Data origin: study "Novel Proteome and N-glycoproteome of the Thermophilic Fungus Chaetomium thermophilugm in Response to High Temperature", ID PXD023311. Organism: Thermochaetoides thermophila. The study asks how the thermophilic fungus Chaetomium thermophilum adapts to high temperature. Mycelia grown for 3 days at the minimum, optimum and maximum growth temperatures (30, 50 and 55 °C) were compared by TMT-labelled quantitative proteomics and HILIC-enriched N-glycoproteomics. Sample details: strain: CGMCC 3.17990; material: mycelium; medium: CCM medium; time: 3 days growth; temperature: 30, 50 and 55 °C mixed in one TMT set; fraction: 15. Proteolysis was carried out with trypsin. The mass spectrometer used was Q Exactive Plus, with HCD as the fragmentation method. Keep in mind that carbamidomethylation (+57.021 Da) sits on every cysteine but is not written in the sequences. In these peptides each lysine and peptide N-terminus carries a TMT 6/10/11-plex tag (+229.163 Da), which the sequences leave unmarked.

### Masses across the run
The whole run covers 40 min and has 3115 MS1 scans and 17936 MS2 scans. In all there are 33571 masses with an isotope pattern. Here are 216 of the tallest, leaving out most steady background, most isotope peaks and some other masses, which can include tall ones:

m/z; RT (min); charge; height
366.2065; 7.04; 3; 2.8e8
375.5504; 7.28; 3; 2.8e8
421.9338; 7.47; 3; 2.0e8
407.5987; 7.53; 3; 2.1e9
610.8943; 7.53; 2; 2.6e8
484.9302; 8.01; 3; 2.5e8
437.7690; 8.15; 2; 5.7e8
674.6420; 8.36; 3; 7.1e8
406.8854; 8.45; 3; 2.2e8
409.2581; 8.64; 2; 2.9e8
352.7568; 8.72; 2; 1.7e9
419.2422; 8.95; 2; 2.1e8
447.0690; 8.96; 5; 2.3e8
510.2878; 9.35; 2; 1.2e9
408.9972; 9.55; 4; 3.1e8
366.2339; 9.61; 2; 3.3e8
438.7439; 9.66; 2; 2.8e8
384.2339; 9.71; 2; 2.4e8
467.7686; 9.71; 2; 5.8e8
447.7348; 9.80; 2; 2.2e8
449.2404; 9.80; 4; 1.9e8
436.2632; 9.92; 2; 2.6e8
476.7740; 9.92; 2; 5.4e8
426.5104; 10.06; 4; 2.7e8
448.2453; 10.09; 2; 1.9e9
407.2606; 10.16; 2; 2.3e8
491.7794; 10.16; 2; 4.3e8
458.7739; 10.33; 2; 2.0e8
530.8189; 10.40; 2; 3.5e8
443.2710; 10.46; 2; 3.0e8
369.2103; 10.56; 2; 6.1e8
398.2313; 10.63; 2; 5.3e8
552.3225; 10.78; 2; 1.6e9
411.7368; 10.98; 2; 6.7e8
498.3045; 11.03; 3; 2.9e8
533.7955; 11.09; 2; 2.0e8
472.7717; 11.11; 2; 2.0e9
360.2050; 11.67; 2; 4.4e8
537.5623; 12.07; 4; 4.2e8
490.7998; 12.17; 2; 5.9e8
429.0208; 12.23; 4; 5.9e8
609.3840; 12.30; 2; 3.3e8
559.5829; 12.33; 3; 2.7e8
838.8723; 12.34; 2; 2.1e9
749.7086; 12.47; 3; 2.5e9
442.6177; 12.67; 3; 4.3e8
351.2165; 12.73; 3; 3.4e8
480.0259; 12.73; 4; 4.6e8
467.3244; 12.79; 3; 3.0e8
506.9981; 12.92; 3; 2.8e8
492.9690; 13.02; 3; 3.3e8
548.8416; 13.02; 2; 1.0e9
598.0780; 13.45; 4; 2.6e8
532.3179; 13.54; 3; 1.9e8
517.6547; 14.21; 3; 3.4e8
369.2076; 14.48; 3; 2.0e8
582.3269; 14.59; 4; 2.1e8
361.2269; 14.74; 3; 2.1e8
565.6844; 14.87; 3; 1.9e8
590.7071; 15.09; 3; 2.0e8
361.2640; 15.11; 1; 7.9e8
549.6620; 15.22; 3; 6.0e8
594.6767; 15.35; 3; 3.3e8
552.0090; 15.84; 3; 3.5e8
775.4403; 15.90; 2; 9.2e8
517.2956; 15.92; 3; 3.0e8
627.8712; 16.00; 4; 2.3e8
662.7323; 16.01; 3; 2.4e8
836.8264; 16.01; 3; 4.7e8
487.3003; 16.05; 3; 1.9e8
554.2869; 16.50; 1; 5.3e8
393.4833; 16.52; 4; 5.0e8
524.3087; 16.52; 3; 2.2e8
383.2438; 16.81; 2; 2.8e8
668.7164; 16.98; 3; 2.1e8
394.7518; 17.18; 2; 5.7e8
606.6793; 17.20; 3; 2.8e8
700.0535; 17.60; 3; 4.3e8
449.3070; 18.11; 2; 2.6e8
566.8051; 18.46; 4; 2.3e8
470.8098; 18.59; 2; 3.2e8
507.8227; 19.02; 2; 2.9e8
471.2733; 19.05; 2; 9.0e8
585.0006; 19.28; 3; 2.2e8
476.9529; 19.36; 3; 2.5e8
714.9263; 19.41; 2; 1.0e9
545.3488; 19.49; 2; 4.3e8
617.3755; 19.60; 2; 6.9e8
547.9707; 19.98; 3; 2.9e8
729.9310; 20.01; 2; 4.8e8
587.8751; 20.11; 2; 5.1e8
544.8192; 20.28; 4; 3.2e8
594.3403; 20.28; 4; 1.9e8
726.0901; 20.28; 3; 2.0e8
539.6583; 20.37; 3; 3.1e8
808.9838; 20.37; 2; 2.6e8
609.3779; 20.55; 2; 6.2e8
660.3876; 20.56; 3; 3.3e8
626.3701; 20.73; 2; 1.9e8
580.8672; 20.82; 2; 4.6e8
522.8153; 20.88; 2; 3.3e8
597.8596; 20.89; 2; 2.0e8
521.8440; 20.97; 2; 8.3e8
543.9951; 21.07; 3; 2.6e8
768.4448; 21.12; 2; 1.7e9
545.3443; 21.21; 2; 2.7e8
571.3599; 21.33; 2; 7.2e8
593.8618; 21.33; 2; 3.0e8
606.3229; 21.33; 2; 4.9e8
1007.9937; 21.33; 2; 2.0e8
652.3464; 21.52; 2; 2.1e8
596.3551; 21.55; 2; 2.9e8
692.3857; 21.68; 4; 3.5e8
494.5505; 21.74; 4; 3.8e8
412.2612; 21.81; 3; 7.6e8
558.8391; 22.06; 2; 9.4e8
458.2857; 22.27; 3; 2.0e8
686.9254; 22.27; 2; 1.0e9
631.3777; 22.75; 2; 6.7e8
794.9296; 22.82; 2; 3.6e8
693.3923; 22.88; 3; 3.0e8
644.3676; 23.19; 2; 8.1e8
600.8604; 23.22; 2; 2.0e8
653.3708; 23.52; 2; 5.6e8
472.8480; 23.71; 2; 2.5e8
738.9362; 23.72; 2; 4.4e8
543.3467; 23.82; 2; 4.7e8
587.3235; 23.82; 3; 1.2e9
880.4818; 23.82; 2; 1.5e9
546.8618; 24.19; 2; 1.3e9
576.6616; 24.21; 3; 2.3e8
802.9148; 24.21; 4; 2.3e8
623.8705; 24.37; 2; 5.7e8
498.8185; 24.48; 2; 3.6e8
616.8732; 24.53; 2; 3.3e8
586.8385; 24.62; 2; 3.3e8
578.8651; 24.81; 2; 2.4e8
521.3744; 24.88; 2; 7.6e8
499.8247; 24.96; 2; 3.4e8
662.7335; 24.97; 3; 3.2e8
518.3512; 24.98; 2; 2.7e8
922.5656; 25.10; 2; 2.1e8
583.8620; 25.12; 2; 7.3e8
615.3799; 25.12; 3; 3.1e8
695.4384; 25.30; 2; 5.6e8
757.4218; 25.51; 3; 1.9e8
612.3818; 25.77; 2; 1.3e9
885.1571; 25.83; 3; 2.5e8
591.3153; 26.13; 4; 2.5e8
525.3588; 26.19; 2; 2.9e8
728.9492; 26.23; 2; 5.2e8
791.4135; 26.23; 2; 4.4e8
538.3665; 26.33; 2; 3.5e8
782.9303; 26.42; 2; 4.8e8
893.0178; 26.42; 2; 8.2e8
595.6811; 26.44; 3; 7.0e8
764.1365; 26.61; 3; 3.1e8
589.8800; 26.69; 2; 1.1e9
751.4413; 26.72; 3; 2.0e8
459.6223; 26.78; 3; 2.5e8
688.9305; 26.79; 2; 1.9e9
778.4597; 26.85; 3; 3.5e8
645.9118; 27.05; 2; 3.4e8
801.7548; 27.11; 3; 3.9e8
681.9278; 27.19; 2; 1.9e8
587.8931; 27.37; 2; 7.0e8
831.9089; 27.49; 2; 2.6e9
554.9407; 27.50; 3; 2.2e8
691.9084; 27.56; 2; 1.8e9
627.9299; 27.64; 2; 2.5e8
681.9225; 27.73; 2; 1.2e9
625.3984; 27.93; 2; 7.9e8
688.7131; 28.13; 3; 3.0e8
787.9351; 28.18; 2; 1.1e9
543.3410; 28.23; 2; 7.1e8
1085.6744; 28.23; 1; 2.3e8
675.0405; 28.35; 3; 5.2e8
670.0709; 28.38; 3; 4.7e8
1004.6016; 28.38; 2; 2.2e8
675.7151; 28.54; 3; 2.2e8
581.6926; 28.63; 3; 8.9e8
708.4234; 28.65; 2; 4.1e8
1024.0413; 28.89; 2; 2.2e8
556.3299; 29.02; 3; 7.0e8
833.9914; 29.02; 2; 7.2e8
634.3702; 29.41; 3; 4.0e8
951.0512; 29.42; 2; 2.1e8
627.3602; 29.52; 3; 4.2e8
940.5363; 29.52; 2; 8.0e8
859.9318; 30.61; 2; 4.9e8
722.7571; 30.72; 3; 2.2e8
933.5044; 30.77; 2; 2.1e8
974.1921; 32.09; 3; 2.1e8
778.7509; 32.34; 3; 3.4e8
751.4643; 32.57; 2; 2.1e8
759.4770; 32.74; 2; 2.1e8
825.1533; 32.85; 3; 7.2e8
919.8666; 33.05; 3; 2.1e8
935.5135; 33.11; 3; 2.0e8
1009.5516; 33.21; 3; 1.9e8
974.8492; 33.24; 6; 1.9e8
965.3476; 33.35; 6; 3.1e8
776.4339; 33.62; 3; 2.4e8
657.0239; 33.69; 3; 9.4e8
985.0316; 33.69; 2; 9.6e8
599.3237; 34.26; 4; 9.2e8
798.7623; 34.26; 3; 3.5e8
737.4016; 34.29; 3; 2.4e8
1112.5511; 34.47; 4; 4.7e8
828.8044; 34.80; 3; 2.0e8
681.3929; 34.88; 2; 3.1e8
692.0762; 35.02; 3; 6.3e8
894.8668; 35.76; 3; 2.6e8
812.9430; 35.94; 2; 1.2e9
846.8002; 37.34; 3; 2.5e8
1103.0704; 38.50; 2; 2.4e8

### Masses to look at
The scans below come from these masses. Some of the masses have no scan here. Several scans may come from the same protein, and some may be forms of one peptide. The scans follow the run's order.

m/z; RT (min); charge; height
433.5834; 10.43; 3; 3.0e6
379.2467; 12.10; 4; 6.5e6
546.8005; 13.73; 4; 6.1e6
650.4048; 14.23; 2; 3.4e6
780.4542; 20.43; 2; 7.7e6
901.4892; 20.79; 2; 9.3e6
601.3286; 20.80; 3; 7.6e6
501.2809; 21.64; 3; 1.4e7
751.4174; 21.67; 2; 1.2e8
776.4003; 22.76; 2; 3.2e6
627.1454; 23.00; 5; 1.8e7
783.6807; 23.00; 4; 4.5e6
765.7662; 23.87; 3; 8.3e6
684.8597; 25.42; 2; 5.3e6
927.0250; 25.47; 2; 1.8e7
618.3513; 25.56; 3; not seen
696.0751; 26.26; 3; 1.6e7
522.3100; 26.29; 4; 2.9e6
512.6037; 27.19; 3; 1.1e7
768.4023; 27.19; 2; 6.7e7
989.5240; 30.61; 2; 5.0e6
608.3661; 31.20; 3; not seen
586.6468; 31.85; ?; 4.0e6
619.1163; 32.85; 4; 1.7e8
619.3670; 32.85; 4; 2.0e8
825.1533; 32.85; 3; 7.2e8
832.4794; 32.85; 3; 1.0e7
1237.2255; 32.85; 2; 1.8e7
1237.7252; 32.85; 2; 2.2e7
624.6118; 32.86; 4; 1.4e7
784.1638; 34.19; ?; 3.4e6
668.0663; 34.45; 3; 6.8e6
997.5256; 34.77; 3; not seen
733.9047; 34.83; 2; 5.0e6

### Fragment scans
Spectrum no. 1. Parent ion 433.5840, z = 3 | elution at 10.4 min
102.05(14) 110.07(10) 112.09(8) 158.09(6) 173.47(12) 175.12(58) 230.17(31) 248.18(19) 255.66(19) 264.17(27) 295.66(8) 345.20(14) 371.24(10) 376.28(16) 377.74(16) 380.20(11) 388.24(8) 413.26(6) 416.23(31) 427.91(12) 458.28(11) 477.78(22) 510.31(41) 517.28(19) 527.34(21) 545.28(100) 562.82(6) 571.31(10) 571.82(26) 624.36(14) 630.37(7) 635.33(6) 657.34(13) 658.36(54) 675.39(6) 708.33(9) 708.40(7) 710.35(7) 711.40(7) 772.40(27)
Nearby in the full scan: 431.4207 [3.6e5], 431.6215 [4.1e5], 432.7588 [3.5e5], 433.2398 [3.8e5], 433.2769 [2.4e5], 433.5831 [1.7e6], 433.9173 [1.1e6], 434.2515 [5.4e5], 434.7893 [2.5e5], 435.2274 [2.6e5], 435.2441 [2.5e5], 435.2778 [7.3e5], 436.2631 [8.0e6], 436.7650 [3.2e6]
First choice: DAELNPVRR (99%)
Explained peaks:
* 545.28 = b3
* 175.12 = y1
* 658.36 = b4
* 510.31 = y4-17
* 230.17 = cleaved tag
* 416.23 = b2
* 264.17 = y4(2+)
* 772.40 = b5
* 477.78 = y8(2+)
* 527.34 = y4
* 255.66 = y4-17(2+)
* 517.28 = a3
* 377.74 = y6(2+)
* 345.20 = b1
* 102.05 = E immonium
* 624.36 = y5-17
* 427.91 = precursor-17(3+)
* 112.09 = R-17 immonium
* 388.24 = a2
* 630.37 = a4
* 562.82 = b8(2+)
* 158.09 = y1-17
* 413.26 = y3-17

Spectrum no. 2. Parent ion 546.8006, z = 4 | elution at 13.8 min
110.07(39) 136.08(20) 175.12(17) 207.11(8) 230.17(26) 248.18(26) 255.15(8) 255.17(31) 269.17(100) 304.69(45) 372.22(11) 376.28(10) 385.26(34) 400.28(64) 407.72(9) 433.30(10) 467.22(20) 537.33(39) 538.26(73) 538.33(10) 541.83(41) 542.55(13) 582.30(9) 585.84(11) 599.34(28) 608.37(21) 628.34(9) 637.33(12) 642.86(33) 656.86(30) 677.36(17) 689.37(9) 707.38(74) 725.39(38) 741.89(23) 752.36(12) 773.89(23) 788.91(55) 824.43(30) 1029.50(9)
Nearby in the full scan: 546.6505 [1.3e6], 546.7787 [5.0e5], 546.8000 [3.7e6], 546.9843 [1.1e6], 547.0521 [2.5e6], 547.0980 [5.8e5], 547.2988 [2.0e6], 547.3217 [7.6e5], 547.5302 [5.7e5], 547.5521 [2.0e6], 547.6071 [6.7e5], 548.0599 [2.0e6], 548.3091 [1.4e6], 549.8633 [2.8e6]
First choice: VAHAYTDDKPGADLPR (99%)
Explained peaks:
* 269.17 = b3(2+)
* 707.38 = y11(2+)
* 400.28 = b2
* 788.91 = y12(2+)
* 304.69 = b4(2+)
* 541.83 = y8(2+)
* 537.33 = b3
* 110.07 = H immonium
* 725.39 = y7
* 385.26 = y3
* 824.43 = y13(2+)
* 656.86 = y10(2+)
* 599.34 = y9(2+)
* 230.17 = cleaved tag
* 608.37 = b4
* 136.08 = Y immonium
* 175.12 = y1
* 542.55 = precursor-17(4+)
* 628.34 = y6
* 689.37 = internal TDDK
* 255.15 = y2-17

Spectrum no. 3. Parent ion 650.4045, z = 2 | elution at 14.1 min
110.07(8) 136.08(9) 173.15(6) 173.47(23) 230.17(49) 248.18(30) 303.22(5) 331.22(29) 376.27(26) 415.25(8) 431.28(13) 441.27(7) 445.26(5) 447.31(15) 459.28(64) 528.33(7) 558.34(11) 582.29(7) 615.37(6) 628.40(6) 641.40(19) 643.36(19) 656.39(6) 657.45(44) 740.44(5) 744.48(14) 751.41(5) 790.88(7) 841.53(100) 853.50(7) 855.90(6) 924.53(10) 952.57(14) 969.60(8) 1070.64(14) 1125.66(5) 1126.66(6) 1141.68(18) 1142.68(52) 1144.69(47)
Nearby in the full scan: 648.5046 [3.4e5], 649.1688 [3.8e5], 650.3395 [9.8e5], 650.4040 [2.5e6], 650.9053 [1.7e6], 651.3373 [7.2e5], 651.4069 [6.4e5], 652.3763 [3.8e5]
First choice: TQPSPLAK (99%)
Explained peaks:
* 841.53 = y6
* 459.28 = b2
* 230.17 = cleaved tag
* 657.45 = y4
* 331.22 = b1
* 376.27 = y1
* 643.36 = b4
* 641.40 = precursor-18(2+)
* 447.31 = y2
* 952.57 = y7-17
* 744.48 = y5
* 431.28 = a2
* 924.53 = b7
* 969.60 = y7
* 528.33 = a3
* 853.50 = b6
* 441.27 = b2-18
* 615.37 = a4
* 303.22 = a1

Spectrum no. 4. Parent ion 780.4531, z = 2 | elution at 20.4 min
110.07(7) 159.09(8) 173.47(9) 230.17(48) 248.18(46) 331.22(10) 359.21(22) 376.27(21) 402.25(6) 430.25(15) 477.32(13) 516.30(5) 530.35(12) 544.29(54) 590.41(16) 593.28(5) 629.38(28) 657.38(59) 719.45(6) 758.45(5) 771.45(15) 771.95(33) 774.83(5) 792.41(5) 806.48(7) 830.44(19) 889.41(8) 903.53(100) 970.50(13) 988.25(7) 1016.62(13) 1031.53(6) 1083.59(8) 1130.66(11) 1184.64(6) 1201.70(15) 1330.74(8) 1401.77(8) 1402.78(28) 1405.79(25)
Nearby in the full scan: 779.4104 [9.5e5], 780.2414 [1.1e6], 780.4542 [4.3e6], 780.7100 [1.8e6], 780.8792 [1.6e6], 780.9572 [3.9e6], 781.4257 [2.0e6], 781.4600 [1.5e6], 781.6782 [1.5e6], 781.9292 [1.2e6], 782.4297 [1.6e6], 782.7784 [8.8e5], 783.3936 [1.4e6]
First choice: EANLPSELTK (99%)
Explained peaks:
* 903.53 = y6
* 657.38 = b4
* 544.29 = b3
* 230.17 = cleaved tag
* 771.95 = precursor-17(2+)
* 629.38 = a4
* 359.21 = b1
* 376.27 = y1
* 590.41 = y3
* 771.45 = precursor-18(2+)
* 1201.70 = y9
* 430.25 = b2
* 477.32 = y2
* 970.50 = b7
* 1016.62 = y7
* 1130.66 = y8
* 331.22 = a1
* 1083.59 = b8
* 806.48 = y5
* 719.45 = y4
* 402.25 = a2
* 1184.64 = b9
* 516.30 = a3

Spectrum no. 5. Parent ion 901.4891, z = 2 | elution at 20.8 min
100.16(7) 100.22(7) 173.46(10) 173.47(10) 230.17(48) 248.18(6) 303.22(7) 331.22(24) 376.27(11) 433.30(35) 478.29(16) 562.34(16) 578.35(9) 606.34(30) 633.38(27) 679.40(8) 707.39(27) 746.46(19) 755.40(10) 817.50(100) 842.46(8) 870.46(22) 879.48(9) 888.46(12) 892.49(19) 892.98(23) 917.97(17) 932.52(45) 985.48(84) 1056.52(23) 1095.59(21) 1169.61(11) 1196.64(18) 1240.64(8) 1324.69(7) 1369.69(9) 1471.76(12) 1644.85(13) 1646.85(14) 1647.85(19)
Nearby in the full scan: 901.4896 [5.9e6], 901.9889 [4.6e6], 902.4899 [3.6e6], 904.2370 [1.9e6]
First choice: TFQTYN(+0.98)AIAEGK (99%)
Explained peaks:
* 817.50 = y6
* 985.48 = b6
* 230.17 = cleaved tag
* 932.52 = y7
* 433.30 = y2
* 606.34 = b3
* 633.38 = y4
* 707.39 = b4
* 331.22 = b1
* 892.98 = precursor-17(2+)
* 1056.52 = b7
* 870.46 = b5
* 1095.59 = y8
* 746.46 = y5
* 892.49 = precursor-18(2+)
* 1196.64 = y9
* 562.34 = y3
* 478.29 = b2
* 1471.76 = y11
* 1169.61 = b8
* 376.27 = y1
* 578.35 = a3
* 1369.69 = b10
* 842.46 = a5
* 1240.64 = b9
* 679.40 = a4
* 303.22 = a1
* 1324.69 = y10

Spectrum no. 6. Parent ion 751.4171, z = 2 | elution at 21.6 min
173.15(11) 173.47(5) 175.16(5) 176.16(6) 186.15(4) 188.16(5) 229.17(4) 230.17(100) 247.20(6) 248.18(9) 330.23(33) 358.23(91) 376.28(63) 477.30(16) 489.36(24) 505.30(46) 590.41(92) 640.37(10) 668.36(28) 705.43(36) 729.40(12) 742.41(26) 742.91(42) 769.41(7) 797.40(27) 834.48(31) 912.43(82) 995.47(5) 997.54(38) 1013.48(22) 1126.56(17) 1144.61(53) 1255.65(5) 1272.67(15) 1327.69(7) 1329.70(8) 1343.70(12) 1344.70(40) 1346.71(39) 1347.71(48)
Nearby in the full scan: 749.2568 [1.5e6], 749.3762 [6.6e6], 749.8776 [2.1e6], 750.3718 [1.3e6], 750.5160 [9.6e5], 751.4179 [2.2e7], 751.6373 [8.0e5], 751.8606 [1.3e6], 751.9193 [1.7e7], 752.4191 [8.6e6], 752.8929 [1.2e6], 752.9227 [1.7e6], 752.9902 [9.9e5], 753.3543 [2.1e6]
First choice: QFYEDTLK (99%)
Explained peaks:
* 230.17 = cleaved tag
* 590.41 = y3
* 358.23 = b1
* 912.43 = b5
* 376.28 = y1
* 1144.61 = y7
* 505.30 = b2
* 742.91 = precursor-17(2+)
* 997.54 = y6
* 705.43 = y4
* 330.23 = a1
* 834.48 = y5
* 668.36 = b3
* 797.40 = b4
* 742.41 = precursor-18(2+)
* 489.36 = y2
* 1013.48 = b6
* 1126.56 = b7
* 477.30 = a2
* 640.37 = a3
* 769.41 = a4
* 995.47 = b6-18

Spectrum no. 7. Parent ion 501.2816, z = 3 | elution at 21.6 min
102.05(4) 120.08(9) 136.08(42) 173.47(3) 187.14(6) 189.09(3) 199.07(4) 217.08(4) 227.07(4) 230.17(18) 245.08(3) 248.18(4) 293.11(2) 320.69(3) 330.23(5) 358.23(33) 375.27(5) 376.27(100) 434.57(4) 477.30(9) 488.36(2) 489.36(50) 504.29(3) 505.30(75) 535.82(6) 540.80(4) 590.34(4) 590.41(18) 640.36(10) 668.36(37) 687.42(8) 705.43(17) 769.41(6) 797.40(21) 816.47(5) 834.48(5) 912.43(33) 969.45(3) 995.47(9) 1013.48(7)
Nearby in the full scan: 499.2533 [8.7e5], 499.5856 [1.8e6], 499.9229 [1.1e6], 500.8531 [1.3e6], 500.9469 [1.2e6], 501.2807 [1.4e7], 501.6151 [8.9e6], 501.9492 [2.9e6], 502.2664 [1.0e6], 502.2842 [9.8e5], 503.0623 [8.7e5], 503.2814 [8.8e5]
Same neutral mass as scan 6, at another charge and at about the same time. Recurring here: scan 6's b4, b5, b6, y1, y2, y3, y4 and y5.
First choice: QFYEDTLK (99%)
Explained peaks:
* 376.27 = y1
* 505.30 = b2
* 489.36 = y2
* 136.08 = Y immonium
* 668.36 = b3
* 358.23 = b1
* 912.43 = b5
* 797.40 = b4
* 230.17 = cleaved tag
* 590.41 = y3
* 705.43 = y4
* 640.36 = a3
* 477.30 = a2
* 995.47 = b6-18
* 120.08 = F immonium
* 687.42 = y4-18
* 1013.48 = b6
* 769.41 = a4
* 816.47 = y5-18
* 834.48 = y5
* 330.23 = a1
* 227.07 = internal ED-18
* 102.05 = E immonium
* 217.08 = internal DT
* 199.07 = internal DT-18
* 189.09 = internal DT-28
* 245.08 = internal ED
* 293.11 = internal YE

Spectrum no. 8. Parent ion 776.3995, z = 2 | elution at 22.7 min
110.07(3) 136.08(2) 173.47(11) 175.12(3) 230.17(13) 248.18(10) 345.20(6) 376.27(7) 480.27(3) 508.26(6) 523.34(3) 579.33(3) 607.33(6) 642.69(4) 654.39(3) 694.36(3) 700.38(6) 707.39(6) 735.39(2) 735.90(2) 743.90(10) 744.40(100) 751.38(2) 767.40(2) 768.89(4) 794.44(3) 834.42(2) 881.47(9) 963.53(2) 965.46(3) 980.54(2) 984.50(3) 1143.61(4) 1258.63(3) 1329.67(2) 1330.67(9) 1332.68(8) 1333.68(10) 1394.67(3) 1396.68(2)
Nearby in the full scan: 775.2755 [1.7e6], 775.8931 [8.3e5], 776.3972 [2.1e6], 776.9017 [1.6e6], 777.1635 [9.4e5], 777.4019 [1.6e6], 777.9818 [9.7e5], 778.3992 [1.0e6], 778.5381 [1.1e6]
First choice: DYVSGM(+15.99)MFK (95%)
Explained peaks:
* 744.40 = precursor-64(2+)
* 230.17 = cleaved tag
* 881.47 = y6-64
* 376.27 = y1
* 508.26 = b2
* 345.20 = b1
* 607.33 = b3
* 1143.61 = y8-64
* 694.36 = b4
* 579.33 = a3
* 480.27 = a2
* 794.44 = y5-64
* 965.46 = b7-64
* 654.39 = y3
* 523.34 = y2
* 980.54 = y7-64
* 751.38 = b5
* 767.40 = precursor-18(2+)
* 834.42 = b6-64
* 136.08 = Y immonium

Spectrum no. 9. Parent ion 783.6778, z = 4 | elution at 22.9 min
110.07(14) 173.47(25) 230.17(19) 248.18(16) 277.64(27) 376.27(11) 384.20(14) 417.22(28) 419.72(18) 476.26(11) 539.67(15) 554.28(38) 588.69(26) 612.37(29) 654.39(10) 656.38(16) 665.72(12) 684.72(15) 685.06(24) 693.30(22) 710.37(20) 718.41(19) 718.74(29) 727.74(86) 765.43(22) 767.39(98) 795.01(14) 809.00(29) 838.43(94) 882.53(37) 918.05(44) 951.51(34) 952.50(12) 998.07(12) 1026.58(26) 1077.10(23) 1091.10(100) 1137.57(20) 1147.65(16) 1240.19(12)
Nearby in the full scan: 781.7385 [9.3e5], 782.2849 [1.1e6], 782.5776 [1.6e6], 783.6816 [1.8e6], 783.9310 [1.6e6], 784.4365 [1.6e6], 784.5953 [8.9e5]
First choice: EKKPFEGLFACGELAGGVHGANR (99%)
Explained peaks:
* 1091.10 = b13(2+)
* 767.39 = y8
* 838.43 = y9
* 727.74 = b13(3+)
* 918.05 = b10(2+)
* 554.28 = y5
* 882.53 = b9(2+)
* 951.51 = y10
* 809.00 = b8(2+)
* 612.37 = b10(3+)
* 417.22 = y4
* 277.64 = y5(2+)
* 1026.58 = b12(2+)
* 588.69 = b9(3+)
* 685.06 = b12(3+)+i
* 765.43 = b14(3+)
* 710.37 = y7
* 1137.57 = y12
* 230.17 = cleaved tag
* 419.72 = y9(2+)
* 1147.65 = b14(2+)
* 539.67 = b8(3+)
* 684.72 = b12(3+)
* 110.07 = H immonium
* 384.20 = y8(2+)
* 1240.19 = b17(2+)
* 665.72 = b11(3+)
* 998.07 = b11(2+)
* 476.26 = y10(2+)

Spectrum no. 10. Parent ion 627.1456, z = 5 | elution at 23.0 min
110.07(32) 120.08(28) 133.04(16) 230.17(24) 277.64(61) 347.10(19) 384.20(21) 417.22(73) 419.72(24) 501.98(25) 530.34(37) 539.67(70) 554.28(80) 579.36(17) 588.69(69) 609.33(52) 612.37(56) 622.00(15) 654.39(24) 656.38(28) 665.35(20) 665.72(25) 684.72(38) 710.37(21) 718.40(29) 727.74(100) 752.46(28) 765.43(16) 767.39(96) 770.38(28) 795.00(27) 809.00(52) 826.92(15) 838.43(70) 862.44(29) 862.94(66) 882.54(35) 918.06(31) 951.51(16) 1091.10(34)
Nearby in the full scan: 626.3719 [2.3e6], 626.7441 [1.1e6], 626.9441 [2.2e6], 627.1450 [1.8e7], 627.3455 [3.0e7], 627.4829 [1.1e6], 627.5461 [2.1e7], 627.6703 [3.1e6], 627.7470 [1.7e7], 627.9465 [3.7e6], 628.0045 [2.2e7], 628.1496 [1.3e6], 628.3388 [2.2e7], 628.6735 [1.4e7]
The same neutral mass as scan 9, in a different charge state and at about the same time. The peaks in common include scan 9's y5, y5(2+), y7, y8, y8(2+), y9, y9(2+) and y10.
First choice: EKKPFEGLFACGELAGGVHGANR (99%)
Explained peaks:
* 727.74 = b13(3+)
* 767.39 = y8
* 554.28 = y5
* 417.22 = y4
* 539.67 = b8(3+)
* 838.43 = y9
* 588.69 = b9(3+)
* 277.64 = y5(2+)
* 612.37 = b10(3+)
* 809.00 = b8(2+)
* 684.72 = b12(3+)
* 882.54 = b9(2+)
* 1091.10 = b13(2+)
* 110.07 = H immonium
* 918.06 = b10(2+)
* 120.08 = F immonium
* 752.46 = b7(2+)
* 665.72 = b11(3+)
* 501.98 = b7(3+)
* 230.17 = cleaved tag
* 419.72 = y9(2+)
* 710.37 = y7
* 384.20 = y8(2+)
* 347.10 = internal CGE
* 765.43 = b14(3+)
* 133.04 = C(cam) immonium
* 951.51 = y10

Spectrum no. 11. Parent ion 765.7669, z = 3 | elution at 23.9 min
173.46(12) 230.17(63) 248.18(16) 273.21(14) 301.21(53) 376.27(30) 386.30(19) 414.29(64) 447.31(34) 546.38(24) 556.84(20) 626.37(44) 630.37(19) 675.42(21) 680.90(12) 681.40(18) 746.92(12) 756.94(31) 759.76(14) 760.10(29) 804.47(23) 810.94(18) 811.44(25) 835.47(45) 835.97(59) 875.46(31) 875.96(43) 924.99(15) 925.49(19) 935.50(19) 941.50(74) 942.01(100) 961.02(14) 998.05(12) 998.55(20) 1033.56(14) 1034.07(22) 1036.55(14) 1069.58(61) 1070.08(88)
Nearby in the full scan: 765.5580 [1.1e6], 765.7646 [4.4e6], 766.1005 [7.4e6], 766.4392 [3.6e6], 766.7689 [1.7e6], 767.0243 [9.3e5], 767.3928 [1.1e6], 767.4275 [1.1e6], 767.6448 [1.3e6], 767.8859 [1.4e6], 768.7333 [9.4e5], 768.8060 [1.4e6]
First choice: AIPDKEFTMEEVAK (99%)
Explained peaks:
* 942.01 = y12(2+)+i
* 941.50 = y12(2+)
* 414.29 = b2
* 230.17 = cleaved tag
* 835.97 = y10(2+)+i
* 301.21 = b1
* 835.47 = y10(2+)
* 626.37 = b4
* 875.96 = b11(2+)+i
* 447.31 = y2
* 875.46 = b11(2+)
* 376.27 = y1
* 760.10 = precursor-17(3+)
* 811.44 = b10(2+)+i
* 546.38 = y3
* 804.47 = y5
* 675.42 = y4
* 998.55 = y13(2+)+i
* 556.84 = b6(2+)
* 925.49 = b12(2+)+i
* 386.30 = a2
* 935.50 = y6
* 630.37 = b7(2+)
* 681.40 = b8(2+)+i
* 810.94 = b10(2+)
* 924.99 = b12(2+)
* 273.21 = a1
* 1036.55 = y7
* 759.76 = precursor-18(3+)
* 680.90 = b8(2+)
* 998.05 = y13(2+)

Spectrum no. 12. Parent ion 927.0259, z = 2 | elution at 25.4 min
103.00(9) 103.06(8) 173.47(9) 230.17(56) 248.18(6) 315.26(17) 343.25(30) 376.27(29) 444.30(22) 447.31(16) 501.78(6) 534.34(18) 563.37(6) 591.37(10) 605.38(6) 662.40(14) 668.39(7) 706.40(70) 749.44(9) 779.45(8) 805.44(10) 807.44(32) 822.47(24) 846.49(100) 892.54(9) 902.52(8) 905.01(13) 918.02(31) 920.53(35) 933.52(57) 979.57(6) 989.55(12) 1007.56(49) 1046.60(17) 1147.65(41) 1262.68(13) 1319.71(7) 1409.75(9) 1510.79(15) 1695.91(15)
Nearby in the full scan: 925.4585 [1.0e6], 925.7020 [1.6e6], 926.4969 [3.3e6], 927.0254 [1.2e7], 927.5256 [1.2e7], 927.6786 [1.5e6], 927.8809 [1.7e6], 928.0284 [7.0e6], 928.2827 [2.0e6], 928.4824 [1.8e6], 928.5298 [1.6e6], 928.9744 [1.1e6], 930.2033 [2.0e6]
First choice: LTFDTLSPSGASAK (99%)
Explained peaks:
* 846.49 = y7
* 706.40 = b4
* 933.52 = y8
* 230.17 = cleaved tag
* 1007.56 = b7
* 1147.65 = y10
* 920.53 = b6
* 807.44 = b5
* 918.02 = precursor-18(2+)
* 343.25 = b1
* 376.27 = y1
* 444.30 = b2
* 534.34 = y3
* 1046.60 = y9
* 315.26 = a1
* 447.31 = y2
* 1510.79 = y13
* 662.40 = y5
* 1262.68 = y11
* 989.55 = b7-18
* 591.37 = b3
* 892.54 = a6
* 1409.75 = y12
* 749.44 = y6
* 902.52 = b6-18
* 779.45 = a5
* 1319.71 = b11
* 605.38 = y4
* 979.57 = a7
* 563.37 = a3

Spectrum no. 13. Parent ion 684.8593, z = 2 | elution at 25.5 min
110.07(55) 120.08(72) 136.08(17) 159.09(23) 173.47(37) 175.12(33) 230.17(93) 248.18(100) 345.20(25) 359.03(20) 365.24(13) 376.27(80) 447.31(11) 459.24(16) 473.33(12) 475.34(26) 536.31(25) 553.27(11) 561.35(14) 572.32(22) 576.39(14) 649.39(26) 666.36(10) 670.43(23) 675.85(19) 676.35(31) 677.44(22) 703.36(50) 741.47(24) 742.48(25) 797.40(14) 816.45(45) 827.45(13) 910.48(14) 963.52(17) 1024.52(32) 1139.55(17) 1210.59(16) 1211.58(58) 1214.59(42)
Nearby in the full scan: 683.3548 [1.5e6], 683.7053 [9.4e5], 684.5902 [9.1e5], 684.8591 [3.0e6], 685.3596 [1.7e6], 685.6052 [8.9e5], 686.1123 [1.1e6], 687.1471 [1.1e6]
First choice: DNLMIFSGSR (99%)
Explained peaks:
* 230.17 = cleaved tag
* 120.08 = F immonium
* 703.36 = b4
* 816.45 = b5
* 175.12 = y1
* 1024.52 = y9
* 676.35 = precursor-17(2+)
* 345.20 = b1
* 572.32 = b3
* 675.85 = precursor-18(2+)
* 963.52 = b6
* 459.24 = b2
* 797.40 = y7
* 910.48 = y8
* 553.27 = y5
* 666.36 = y6

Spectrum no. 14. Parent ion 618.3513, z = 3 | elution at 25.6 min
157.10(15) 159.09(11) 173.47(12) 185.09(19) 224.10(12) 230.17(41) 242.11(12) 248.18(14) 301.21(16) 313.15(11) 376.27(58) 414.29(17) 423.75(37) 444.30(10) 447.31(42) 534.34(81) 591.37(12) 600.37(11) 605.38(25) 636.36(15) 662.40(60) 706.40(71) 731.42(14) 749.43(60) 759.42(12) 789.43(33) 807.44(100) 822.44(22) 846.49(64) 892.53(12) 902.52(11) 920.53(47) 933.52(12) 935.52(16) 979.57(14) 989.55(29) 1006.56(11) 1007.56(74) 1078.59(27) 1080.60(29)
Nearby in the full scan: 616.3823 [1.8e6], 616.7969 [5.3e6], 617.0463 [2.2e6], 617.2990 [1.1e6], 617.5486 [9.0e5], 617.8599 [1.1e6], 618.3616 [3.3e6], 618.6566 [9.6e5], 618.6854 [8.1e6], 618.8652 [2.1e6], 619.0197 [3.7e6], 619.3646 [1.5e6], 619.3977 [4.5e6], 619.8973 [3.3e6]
The same neutral mass as scan 12, in a different charge state and at about the same time. Shared peaks include that scan's y1, y2, y3, y4, y5, y6, y7 and y8.
First choice: LTFDTLSPSGASAK (99%)
Explained peaks:
* 807.44 = b5
* 534.34 = y3
* 1007.56 = b7
* 706.40 = b4
* 846.49 = y7
* 749.43 = y6
* 662.40 = y5
* 376.27 = y1
* 920.53 = b6
* 447.31 = y2
* 230.17 = cleaved tag
* 423.75 = y7(2+)
* 789.43 = b5-18
* 989.55 = b7-18
* 605.38 = y4
* 185.09 = internal SP
* 157.10 = internal SP-28
* 731.42 = y6-18
* 979.57 = a7
* 892.53 = a6
* 933.52 = y8
* 591.37 = b3
* 242.11 = internal PSG
* 224.10 = internal PSG-18
* 902.52 = b6-18
* 313.15 = internal PSGA
* 444.30 = b2

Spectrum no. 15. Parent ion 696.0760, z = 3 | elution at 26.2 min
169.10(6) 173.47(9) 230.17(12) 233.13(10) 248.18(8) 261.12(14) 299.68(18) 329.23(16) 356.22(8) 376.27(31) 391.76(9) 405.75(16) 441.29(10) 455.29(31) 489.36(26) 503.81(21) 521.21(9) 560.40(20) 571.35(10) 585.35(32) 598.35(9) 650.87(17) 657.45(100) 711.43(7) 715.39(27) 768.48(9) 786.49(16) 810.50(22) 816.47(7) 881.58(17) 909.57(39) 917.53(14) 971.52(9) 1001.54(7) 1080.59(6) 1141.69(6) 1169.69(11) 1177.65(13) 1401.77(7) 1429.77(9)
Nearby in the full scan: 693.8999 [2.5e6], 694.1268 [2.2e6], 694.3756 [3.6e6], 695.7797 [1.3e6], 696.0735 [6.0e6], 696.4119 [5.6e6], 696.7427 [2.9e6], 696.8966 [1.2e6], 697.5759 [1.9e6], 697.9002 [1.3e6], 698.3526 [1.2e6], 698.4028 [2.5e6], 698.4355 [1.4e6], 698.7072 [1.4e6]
First choice: RPDLVVPYMEPALK (99%)
Explained peaks:
* 657.45 = y4
* 909.57 = b6
* 585.35 = b8(2+)
* 376.27 = y1
* 455.29 = b6(2+)
* 715.39 = b10(2+)
* 489.36 = y2
* 810.50 = b5
* 503.81 = b7(2+)
* 560.40 = y3
* 299.68 = b3(2+)
* 881.58 = a6
* 650.87 = b9(2+)
* 786.49 = y5
* 405.75 = b5(2+)
* 329.23 = y4(2+)
* 917.53 = y6
* 261.12 = internal PY
* 1177.65 = y8
* 230.17 = cleaved tag
* 1169.69 = b8
* 233.13 = internal PY-28
* 521.21 = internal PYME
* 598.35 = b3
* 768.48 = y5-18
* 1429.77 = b10
* 356.22 = b4(2+)
* 711.43 = b4
* 1401.77 = a10
* 1080.59 = y7
* 1141.69 = a8
* 169.10 = internal PA

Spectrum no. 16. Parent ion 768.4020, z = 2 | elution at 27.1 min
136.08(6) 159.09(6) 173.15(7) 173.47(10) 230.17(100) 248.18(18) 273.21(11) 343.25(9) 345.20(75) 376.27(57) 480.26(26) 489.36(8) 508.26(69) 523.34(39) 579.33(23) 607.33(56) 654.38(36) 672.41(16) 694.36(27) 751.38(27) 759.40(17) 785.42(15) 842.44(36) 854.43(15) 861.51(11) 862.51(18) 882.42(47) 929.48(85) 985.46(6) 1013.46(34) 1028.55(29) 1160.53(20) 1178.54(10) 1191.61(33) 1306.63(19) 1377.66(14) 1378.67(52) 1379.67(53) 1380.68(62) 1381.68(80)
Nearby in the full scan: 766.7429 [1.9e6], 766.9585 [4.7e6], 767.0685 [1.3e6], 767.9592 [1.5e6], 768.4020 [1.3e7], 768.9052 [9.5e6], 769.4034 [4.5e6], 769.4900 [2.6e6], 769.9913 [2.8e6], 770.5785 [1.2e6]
Against scan 8, this peptide measures about 15.99 Da lighter. Recurring here: that scan's b1, b2, b3, b4, b5, y1, y2 and y3.
First choice: DYVSGMMFK (99%)
Explained peaks:
* 230.17 = cleaved tag
* 929.48 = y6
* 345.20 = b1
* 508.26 = b2
* 376.27 = y1
* 607.33 = b3
* 882.42 = b6
* 523.34 = y2
* 842.44 = y5
* 654.38 = y3
* 1013.46 = b7
* 1191.61 = y8
* 1028.55 = y7
* 751.38 = b5
* 694.36 = b4
* 480.26 = a2
* 579.33 = a3
* 1160.53 = b8
* 759.40 = precursor-18(2+)
* 854.43 = a6
* 785.42 = y4
* 985.46 = a7
* 136.08 = Y immonium

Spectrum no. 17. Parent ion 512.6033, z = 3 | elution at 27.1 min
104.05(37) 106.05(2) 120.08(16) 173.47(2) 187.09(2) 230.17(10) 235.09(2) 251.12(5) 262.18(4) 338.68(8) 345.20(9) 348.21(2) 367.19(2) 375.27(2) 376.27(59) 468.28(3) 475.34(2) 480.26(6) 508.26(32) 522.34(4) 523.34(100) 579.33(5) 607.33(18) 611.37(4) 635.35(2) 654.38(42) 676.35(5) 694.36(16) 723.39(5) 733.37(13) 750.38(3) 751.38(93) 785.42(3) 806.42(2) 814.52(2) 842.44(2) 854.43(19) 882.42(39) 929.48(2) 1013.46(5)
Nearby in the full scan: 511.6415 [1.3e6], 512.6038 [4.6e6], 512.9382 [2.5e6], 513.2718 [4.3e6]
Same neutral mass as scan 16, at another charge and at about the same time. Recurring here: that scan's b6, b7, y1, y2, y3, y4, y5 and y6.
First choice: DYVSGMMFK (99%)
Explained peaks:
* 523.34 = y2
* 751.38 = b5
* 376.27 = y1
* 654.38 = y3
* 882.42 = b6
* 104.05 = M immonium
* 508.26 = b2
* 854.43 = a6
* 607.33 = b3
* 120.08 = F immonium
* 694.36 = b4
* 733.37 = b5-18
* 230.17 = cleaved tag
* 345.20 = b1
* 480.26 = a2
* 579.33 = a3
* 676.35 = b4-18
* 723.39 = a5
* 1013.46 = b7
* 262.18 = y2(2+)
* 785.42 = y4
* 842.44 = y5
* 929.48 = y6

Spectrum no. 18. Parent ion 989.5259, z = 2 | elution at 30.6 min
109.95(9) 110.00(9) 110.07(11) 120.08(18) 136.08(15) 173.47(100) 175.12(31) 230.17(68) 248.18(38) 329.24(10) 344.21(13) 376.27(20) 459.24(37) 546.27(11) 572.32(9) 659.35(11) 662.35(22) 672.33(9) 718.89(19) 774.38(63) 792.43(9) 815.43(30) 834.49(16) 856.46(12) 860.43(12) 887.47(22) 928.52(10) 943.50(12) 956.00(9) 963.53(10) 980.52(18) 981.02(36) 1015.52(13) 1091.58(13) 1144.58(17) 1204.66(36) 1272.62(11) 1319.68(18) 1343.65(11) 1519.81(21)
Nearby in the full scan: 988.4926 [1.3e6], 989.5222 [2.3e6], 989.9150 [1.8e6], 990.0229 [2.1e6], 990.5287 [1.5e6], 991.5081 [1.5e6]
First choice: NDSLDIQEQAISFIR (99%)
Explained peaks:
* 230.17 = cleaved tag
* 774.38 = b5
* 459.24 = b2
* 1204.66 = y10
* 981.02 = precursor-17(2+)
* 175.12 = y1
* 887.47 = b6
* 1519.81 = y13
* 120.08 = F immonium
* 980.52 = precursor-18(2+)
* 1319.68 = y11
* 1144.58 = b8
* 834.49 = y7
* 1091.58 = y9
* 344.21 = b1
* 1015.52 = b7
* 1272.62 = b9
* 546.27 = b3
* 1343.65 = b10
* 659.35 = b4
* 963.53 = y8

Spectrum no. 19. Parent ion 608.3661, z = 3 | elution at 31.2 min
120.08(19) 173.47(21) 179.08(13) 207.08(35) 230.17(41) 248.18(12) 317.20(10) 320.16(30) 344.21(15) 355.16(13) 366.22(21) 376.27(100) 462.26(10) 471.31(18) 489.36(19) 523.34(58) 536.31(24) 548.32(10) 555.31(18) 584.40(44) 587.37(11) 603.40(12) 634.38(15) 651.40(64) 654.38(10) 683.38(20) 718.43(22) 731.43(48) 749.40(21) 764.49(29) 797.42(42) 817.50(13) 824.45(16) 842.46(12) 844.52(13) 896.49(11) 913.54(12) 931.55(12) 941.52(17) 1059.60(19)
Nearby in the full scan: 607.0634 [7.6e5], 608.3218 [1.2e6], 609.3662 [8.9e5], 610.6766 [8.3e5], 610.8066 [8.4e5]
First choice: IQLM(+15.99)LSQIQFK (99%)
Explained peaks:
* 376.27 = y1
* 651.40 = y3
* 523.34 = y2
* 731.43 = b4
* 584.40 = b3
* 230.17 = cleaved tag
* 764.49 = y4
* 1059.60 = b7
* 120.08 = F immonium
* 471.31 = b2
* 634.38 = y3-17
* 844.52 = b5
* 913.54 = b6-18
* 931.55 = b6

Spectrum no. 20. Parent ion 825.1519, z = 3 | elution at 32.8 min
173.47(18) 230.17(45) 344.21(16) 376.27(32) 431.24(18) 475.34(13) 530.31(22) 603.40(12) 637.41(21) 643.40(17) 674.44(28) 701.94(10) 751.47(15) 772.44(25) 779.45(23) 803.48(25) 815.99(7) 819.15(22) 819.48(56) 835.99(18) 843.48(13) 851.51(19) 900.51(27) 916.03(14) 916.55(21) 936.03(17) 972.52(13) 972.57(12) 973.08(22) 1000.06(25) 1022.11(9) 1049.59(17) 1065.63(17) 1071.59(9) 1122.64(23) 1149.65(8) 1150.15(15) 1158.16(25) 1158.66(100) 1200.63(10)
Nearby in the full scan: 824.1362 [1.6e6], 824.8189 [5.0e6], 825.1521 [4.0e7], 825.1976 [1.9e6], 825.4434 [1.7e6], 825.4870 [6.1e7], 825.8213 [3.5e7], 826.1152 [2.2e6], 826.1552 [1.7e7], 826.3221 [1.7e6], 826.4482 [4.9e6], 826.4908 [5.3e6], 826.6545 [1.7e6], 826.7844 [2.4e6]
First choice: NSVLEAEVEKLEAQVK (99%)
Explained peaks:
* 819.48 = precursor-17(3+)
* 230.17 = cleaved tag
* 376.27 = y1
* 674.44 = y4
* 900.51 = b12(2+)
* 772.44 = b5
* 1000.06 = b14(2+)
* 803.48 = y5
* 779.45 = b10(2+)
* 973.08 = y13(2+)+i
* 819.15 = precursor-18(3+)
* 530.31 = b3
* 637.41 = y7(2+)
* 851.51 = y11(2+)
* 835.99 = b11(2+)
* 431.24 = b2
* 936.03 = b13(2+)
* 1049.59 = b15(2+)
* 1065.63 = y15(2+)
* 643.40 = b4
* 344.21 = b1
* 751.47 = y9(2+)
* 916.03 = y12(2+)
* 475.34 = y2
* 972.52 = b7
* 843.48 = b6
* 972.57 = y13(2+)
* 603.40 = y3
* 1200.63 = b9
* 701.94 = y8(2+)
* 1022.11 = y14(2+)
* 1071.59 = b8
* 815.99 = y10(2+)

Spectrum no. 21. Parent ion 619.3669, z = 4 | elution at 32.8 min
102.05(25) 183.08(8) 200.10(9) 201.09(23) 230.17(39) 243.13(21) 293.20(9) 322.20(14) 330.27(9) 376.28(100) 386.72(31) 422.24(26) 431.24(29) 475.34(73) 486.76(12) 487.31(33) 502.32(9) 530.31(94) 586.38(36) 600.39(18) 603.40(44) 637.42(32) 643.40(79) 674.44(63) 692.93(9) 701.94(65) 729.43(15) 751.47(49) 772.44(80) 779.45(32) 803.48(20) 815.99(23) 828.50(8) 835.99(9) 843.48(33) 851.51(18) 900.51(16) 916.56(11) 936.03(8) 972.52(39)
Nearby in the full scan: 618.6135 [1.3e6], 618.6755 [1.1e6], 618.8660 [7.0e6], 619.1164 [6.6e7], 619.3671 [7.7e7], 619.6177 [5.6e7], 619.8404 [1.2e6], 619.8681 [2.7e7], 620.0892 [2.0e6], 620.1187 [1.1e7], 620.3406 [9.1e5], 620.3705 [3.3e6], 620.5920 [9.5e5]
First choice: NSVLEAEVEKLEAQVK via the M+1 peak (99%)
Explained peaks:
* 376.28 = y1
* 530.31 = b3
* 772.44 = b5
* 643.40 = b4
* 475.34 = y2
* 701.94 = y8(2+)
* 674.44 = y4
* 751.47 = y9(2+)
* 603.40 = y3
* 230.17 = cleaved tag
* 972.52 = b7
* 586.38 = y3-17
* 487.31 = internal EK
* 843.48 = b6
* 779.45 = b10(2+)
* 637.42 = y7(2+)
* 431.24 = b2
* 102.05 = E immonium
* 201.09 = internal EA
* 815.99 = y10(2+)
* 243.13 = internal LE
* 803.48 = y5
* 600.39 = internal EKL
* 851.51 = y11(2+)
* 900.51 = b12(2+)
* 729.43 = internal EKLE
* 916.56 = y6
* 835.99 = b11(2+)
* 502.32 = a3
* 692.93 = y8-18(2+)
* 200.10 = internal AQ
* 183.08 = internal EA-18
* 936.03 = b13(2+)

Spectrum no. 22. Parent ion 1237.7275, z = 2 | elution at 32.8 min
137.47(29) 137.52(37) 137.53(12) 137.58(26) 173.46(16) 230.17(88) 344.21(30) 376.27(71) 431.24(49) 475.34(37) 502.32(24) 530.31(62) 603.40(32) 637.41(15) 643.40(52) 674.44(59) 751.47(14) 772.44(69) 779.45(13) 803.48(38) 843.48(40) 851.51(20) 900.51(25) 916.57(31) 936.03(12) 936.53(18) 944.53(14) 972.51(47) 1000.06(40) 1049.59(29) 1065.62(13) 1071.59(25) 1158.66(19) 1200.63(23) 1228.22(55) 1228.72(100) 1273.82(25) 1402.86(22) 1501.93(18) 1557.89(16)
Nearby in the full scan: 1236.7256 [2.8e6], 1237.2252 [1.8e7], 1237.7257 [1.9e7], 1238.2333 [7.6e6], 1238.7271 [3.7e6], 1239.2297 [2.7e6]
First choice: NSVLEAEVEKLEAQVK via the M+1 peak (99%)
Explained peaks:
* 1228.72 = precursor-17(2+)
* 230.17 = cleaved tag
* 376.27 = y1
* 772.44 = b5
* 530.31 = b3
* 674.44 = y4
* 1228.22 = precursor-18(2+)
* 643.40 = b4
* 431.24 = b2
* 972.51 = b7
* 843.48 = b6
* 1000.06 = b14(2+)
* 803.48 = y5
* 475.34 = y2
* 603.40 = y3
* 916.57 = y6
* 344.21 = b1
* 1049.59 = b15(2+)
* 1071.59 = b8
* 1273.82 = y7
* 900.51 = b12(2+)
* 502.32 = a3
* 1200.63 = b9
* 1402.86 = y8
* 851.51 = y11(2+)
* 1501.93 = y9
* 936.53 = b13(2+)+i
* 1557.89 = b10
* 751.47 = y9(2+)
* 779.45 = b10(2+)
* 1065.62 = y15(2+)
* 936.03 = b13(2+)

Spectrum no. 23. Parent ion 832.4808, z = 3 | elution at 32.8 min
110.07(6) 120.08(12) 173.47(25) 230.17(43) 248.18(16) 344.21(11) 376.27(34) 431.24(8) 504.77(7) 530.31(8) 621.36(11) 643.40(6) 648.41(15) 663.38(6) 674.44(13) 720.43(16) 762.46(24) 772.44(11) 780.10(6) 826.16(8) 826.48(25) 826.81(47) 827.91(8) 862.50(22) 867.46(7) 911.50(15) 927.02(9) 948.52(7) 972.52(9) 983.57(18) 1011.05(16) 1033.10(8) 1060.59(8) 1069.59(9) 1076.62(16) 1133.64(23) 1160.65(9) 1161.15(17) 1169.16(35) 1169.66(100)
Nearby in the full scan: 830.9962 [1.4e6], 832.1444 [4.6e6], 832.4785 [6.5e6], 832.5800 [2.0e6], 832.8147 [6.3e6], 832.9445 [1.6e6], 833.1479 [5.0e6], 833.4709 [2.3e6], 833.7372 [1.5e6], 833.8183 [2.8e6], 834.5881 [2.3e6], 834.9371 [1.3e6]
Relative to scan 20, the neutral mass is about 21.99 Da heavier. Recurring here: that scan's b1, b2, b3, b4, b5, b7, y1 and y4. Moved by the same mass, divided by the ion's charge: that scan's b12(2+) to 911.50, b14(2+) to 1011.05, b15(2+) to 1060.59, y9(2+) to 762.46, y11(2+) to 862.50.
First choice: NSVLEAEVEKLEAQVK and a sodium ion in place of a proton (+21.982 Da), position not fixed by the fragments (90%)
Explained peaks:
* 826.81 = precursor-17(3+)
* 230.17 = cleaved tag
* 376.27 = y1
* 826.48 = precursor-18(3+)
* 762.46 = y9(2+)
* 862.50 = y11(2+)
* 983.57 = y13(2+)
* 1076.62 = y15(2+)
* 1011.05 = b14(2+)
* 911.50 = b12(2+)
* 674.44 = y4
* 772.44 = b5
* 344.21 = b1
* 972.52 = b7
* 927.02 = y12(2+)
* 1033.10 = y14(2+)
* 431.24 = b2
* 1060.59 = b15(2+)
* 530.31 = b3
* 643.40 = b4

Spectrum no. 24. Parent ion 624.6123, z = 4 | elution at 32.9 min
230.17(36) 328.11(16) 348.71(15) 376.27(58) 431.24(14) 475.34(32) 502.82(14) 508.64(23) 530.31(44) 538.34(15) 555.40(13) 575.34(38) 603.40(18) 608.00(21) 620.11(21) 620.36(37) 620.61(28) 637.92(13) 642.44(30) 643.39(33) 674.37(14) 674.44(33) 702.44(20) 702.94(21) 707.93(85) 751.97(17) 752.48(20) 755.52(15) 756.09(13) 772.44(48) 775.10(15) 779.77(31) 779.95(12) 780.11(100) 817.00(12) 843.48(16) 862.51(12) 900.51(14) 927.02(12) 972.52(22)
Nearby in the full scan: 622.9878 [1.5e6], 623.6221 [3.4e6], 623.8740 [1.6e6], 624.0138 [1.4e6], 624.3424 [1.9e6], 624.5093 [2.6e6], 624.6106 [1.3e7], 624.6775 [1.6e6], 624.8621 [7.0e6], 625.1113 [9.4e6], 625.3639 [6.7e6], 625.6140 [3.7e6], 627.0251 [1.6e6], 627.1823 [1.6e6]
Same neutral mass as scan 23, at another charge and at about the same time. Recurring here: that scan's b3, b4, b5, b7, y1, y4, y11(2+) and y12(2+).
First choice: NSVLEAEVEKLEAQVK plus a sodium ion in place of a proton (+21.982 Da), site not determined (90%)
Explained peaks:
* 376.27 = y1
* 772.44 = b5
* 530.31 = b3
* 575.34 = y11(3+)
* 620.36 = precursor-17(4+)
* 230.17 = cleaved tag
* 674.44 = y4
* 643.39 = b4
* 475.34 = y2
* 620.61 = precursor-17(4+)+i
* 508.64 = y9(3+)
* 972.52 = b7
* 620.11 = precursor-18(4+)
* 603.40 = y3
* 843.48 = b6
* 431.24 = b2
* 862.51 = y11(2+)
* 927.02 = y12(2+)

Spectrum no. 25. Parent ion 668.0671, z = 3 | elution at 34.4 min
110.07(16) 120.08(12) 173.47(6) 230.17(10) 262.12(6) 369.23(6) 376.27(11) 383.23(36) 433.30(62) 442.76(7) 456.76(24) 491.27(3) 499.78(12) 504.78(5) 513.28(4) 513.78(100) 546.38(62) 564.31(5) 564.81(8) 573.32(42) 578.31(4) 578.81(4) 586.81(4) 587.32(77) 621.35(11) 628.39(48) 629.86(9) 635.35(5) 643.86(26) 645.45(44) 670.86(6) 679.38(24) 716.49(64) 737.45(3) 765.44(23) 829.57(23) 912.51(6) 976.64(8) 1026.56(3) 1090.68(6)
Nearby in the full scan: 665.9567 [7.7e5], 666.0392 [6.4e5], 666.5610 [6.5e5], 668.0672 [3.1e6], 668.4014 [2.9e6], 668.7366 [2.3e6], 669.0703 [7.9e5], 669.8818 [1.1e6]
First choice: IGLDHFNFLAVLGK (99%)
Explained peaks:
* 513.78 = b7(2+)
* 587.32 = b8(2+)
* 716.49 = y5
* 433.30 = y2
* 546.38 = y3
* 628.39 = b4
* 645.45 = y4
* 383.23 = b5(2+)
* 643.86 = b9(2+)
* 679.38 = b10(2+)
* 456.76 = b6(2+)
* 829.57 = y6
* 765.44 = b5
* 110.07 = H immonium
* 120.08 = F immonium
* 376.27 = y1
* 230.17 = cleaved tag
* 976.64 = y7
* 1090.68 = y8
* 670.86 = b10-17(2+)
* 262.12 = internal FN
* 912.51 = b6
* 635.35 = b9-17(2+)
* 504.78 = b7-18(2+)
* 578.81 = b8-17(2+)
* 578.31 = b8-18(2+)
* 1026.56 = b7
* 737.45 = a5

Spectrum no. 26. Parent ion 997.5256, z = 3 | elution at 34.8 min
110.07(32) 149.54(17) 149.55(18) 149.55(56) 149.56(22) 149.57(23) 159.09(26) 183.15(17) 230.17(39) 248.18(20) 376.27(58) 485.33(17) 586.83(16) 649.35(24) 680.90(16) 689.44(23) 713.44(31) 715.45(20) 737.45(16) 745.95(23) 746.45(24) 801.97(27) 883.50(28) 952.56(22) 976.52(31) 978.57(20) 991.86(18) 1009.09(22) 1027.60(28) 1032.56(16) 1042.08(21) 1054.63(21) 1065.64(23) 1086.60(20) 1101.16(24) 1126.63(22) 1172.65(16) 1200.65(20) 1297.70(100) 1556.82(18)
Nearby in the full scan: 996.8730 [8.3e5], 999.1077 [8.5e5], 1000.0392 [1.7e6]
First choice: GVVLDLSNWLN(+0.98)DHPGGPQALINFAGR (85%); else another sequence or form (15%)
Explained peaks:
* 1297.70 = y13
* 230.17 = cleaved tag
* 110.07 = H immonium
* 713.44 = b5
* 1027.60 = b8
* 159.09 = W immonium
* 649.35 = y13(2+)
* 1086.60 = y10
* 1200.65 = y12
* 991.86 = precursor-17(3+)
* 1556.82 = b12
* 485.33 = b3

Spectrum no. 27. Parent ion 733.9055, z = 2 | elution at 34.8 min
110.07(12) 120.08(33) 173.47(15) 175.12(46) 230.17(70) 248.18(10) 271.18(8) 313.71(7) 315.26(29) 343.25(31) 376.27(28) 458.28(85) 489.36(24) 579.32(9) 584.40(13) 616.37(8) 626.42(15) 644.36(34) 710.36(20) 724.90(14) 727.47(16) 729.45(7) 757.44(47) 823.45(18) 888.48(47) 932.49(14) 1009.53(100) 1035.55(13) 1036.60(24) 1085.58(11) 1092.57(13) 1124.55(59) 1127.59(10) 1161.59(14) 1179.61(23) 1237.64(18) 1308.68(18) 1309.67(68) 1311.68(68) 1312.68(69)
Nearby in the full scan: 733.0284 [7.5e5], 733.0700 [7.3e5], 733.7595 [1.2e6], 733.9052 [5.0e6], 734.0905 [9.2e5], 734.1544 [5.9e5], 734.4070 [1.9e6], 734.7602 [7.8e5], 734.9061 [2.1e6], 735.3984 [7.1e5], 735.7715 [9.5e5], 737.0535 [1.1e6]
First choice: IDWIMFGSIR (99%)
Explained peaks:
* 1009.53 = y8
* 458.28 = b2
* 230.17 = cleaved tag
* 1124.55 = y9
* 757.44 = b4
* 888.48 = b5
* 175.12 = y1
* 644.36 = b3
* 120.08 = F immonium
* 343.25 = b1
* 315.26 = a1
* 1179.61 = b8
* 710.36 = y6
* 823.45 = y7
* 724.90 = precursor-18(2+)
* 1161.59 = b8-18
* 1035.55 = b6
* 1092.57 = b7
* 579.32 = y5
* 271.18 = y2-17
* 616.37 = a3
* 729.45 = a4

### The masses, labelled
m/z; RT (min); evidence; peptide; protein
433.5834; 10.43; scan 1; DAELNPVRR; Uncharacterized protein (G0S1G7)
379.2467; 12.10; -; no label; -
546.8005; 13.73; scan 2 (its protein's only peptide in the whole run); VAHAYTDDKPGADLPR; Uncharacterized protein (G0S3I5) (rests on one peptide)
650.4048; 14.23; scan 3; TQPSPLAK; DNA-directed RNA polymerase III subunit RPC9 (G0RXY7)
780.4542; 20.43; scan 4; EANLPSELTK; DNA-directed RNA polymerase III subunit RPC9 (G0RXY7)
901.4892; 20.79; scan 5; TFQTYN(+0.98)AIAEGK; fumarate reductase (NADH) (G0SBV6)
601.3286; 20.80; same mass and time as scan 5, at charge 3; TFQTYN(+0.98)AIAEGK; fumarate reductase (NADH) (G0SBV6)
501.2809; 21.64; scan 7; QFYEDTLK; fumarate reductase (NADH) (G0SBV6)
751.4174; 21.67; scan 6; QFYEDTLK; fumarate reductase (NADH) (G0SBV6)
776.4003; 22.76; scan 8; DYVSGM(+15.99)MFK; fumarate reductase (NADH) (G0SBV6)
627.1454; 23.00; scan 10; EKKPFEGLFACGELAGGVHGANR; fumarate reductase (NADH) (G0SBV6)
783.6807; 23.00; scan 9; EKKPFEGLFACGELAGGVHGANR; fumarate reductase (NADH) (G0SBV6)
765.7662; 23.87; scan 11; AIPDKEFTMEEVAK; fumarate reductase (NADH) (G0SBV6)
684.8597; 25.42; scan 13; DNLMIFSGSR; Uncharacterized protein (G0S1G7)
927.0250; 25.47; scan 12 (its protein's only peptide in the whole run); LTFDTLSPSGASAK; Thioredoxin-like fold domain-containing protein (G0SBX0) (rests on one peptide)
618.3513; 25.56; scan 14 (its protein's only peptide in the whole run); LTFDTLSPSGASAK; Thioredoxin-like fold domain-containing protein (G0SBX0) (rests on one peptide)
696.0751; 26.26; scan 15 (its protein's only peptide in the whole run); RPDLVVPYMEPALK; Protein Asterix (G0S1K8) (rests on one peptide)
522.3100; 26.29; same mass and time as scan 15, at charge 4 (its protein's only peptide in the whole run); RPDLVVPYMEPALK; Protein Asterix (G0S1K8) (rests on one peptide)
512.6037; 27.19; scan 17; DYVSGMMFK; fumarate reductase (NADH) (G0SBV6)
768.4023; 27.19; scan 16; DYVSGMMFK; fumarate reductase (NADH) (G0SBV6)
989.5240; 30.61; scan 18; NDSLDIQEQAISFIR; Uncharacterized protein (G0S1G7)
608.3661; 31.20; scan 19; IQLM(+15.99)LSQIQFK; Protein kinase C-like (G0S7P8)
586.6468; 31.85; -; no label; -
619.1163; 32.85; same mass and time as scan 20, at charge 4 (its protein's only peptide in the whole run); NSVLEAEVEKLEAQVK; Putative tropomyosin protein (G0S7E8) (rests on one peptide)
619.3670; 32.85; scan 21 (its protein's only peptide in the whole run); NSVLEAEVEKLEAQVK via the M+1 peak; Putative tropomyosin protein (G0S7E8) (rests on one peptide)
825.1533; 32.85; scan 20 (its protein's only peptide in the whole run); NSVLEAEVEKLEAQVK; Putative tropomyosin protein (G0S7E8) (rests on one peptide)
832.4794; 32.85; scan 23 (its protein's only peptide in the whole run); NSVLEAEVEKLEAQVK plus a sodium ion in place of a proton (+21.982 Da), site not determined; Putative tropomyosin protein (G0S7E8) (rests on one peptide)
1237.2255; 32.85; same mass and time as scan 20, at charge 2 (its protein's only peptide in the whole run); NSVLEAEVEKLEAQVK; Putative tropomyosin protein (G0S7E8) (rests on one peptide)
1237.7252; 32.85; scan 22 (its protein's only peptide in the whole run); NSVLEAEVEKLEAQVK via the M+1 peak; Putative tropomyosin protein (G0S7E8) (rests on one peptide)
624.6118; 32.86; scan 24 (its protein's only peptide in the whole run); NSVLEAEVEKLEAQVK with a sodium ion in place of a proton (+21.982 Da); the site is not settled; Putative tropomyosin protein (G0S7E8) (rests on one peptide)
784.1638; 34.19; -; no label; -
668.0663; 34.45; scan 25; IGLDHFNFLAVLGK; Protein kinase C-like (G0S7P8)
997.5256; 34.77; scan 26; GVVLDLSNWLN(+0.98)DHPGGPQALINFAGR; fumarate reductase (NADH) (G0SBV6)
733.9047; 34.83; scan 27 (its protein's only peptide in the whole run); IDWIMFGSIR; Putative ras guanyl-nucleotide exchange factor (G0RZ91) (rests on one peptide)

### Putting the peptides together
- Scans 1, 13 and 18: 3 peptides of Uncharacterized protein (CTHT_0013540, G0S1G7, Chaetomium thermophilum). These scans cover residues 338-347, 800-808 and 811-825 of its 1012 residues.
- Scans 3 and 4: 2 peptides of DNA-directed RNA polymerase III subunit RPC9 (CTHT_0004750, G0RXY7, Chaetomium thermophilum). These scans cover residues 51-58 and 79-88 of its 163 residues.
- Scans 5, 6, 7, 8, 9, 10, 11, 16, 17 and 26: 6 peptides of fumarate reductase (NADH) (CTHT_0054940, G0SBV6, Chaetomium thermophilum). These scans cover residues 68-75, 294-302, 358-369, 418-440, 537-550 and 563-588 of its 624 residues.
- Scans 19 and 25: 2 peptides of Protein kinase C-like (CTHT_0037100, G0S7P8, Chaetomium thermophilum). These scans cover residues 142-152 and 816-829 of its 1147 residues.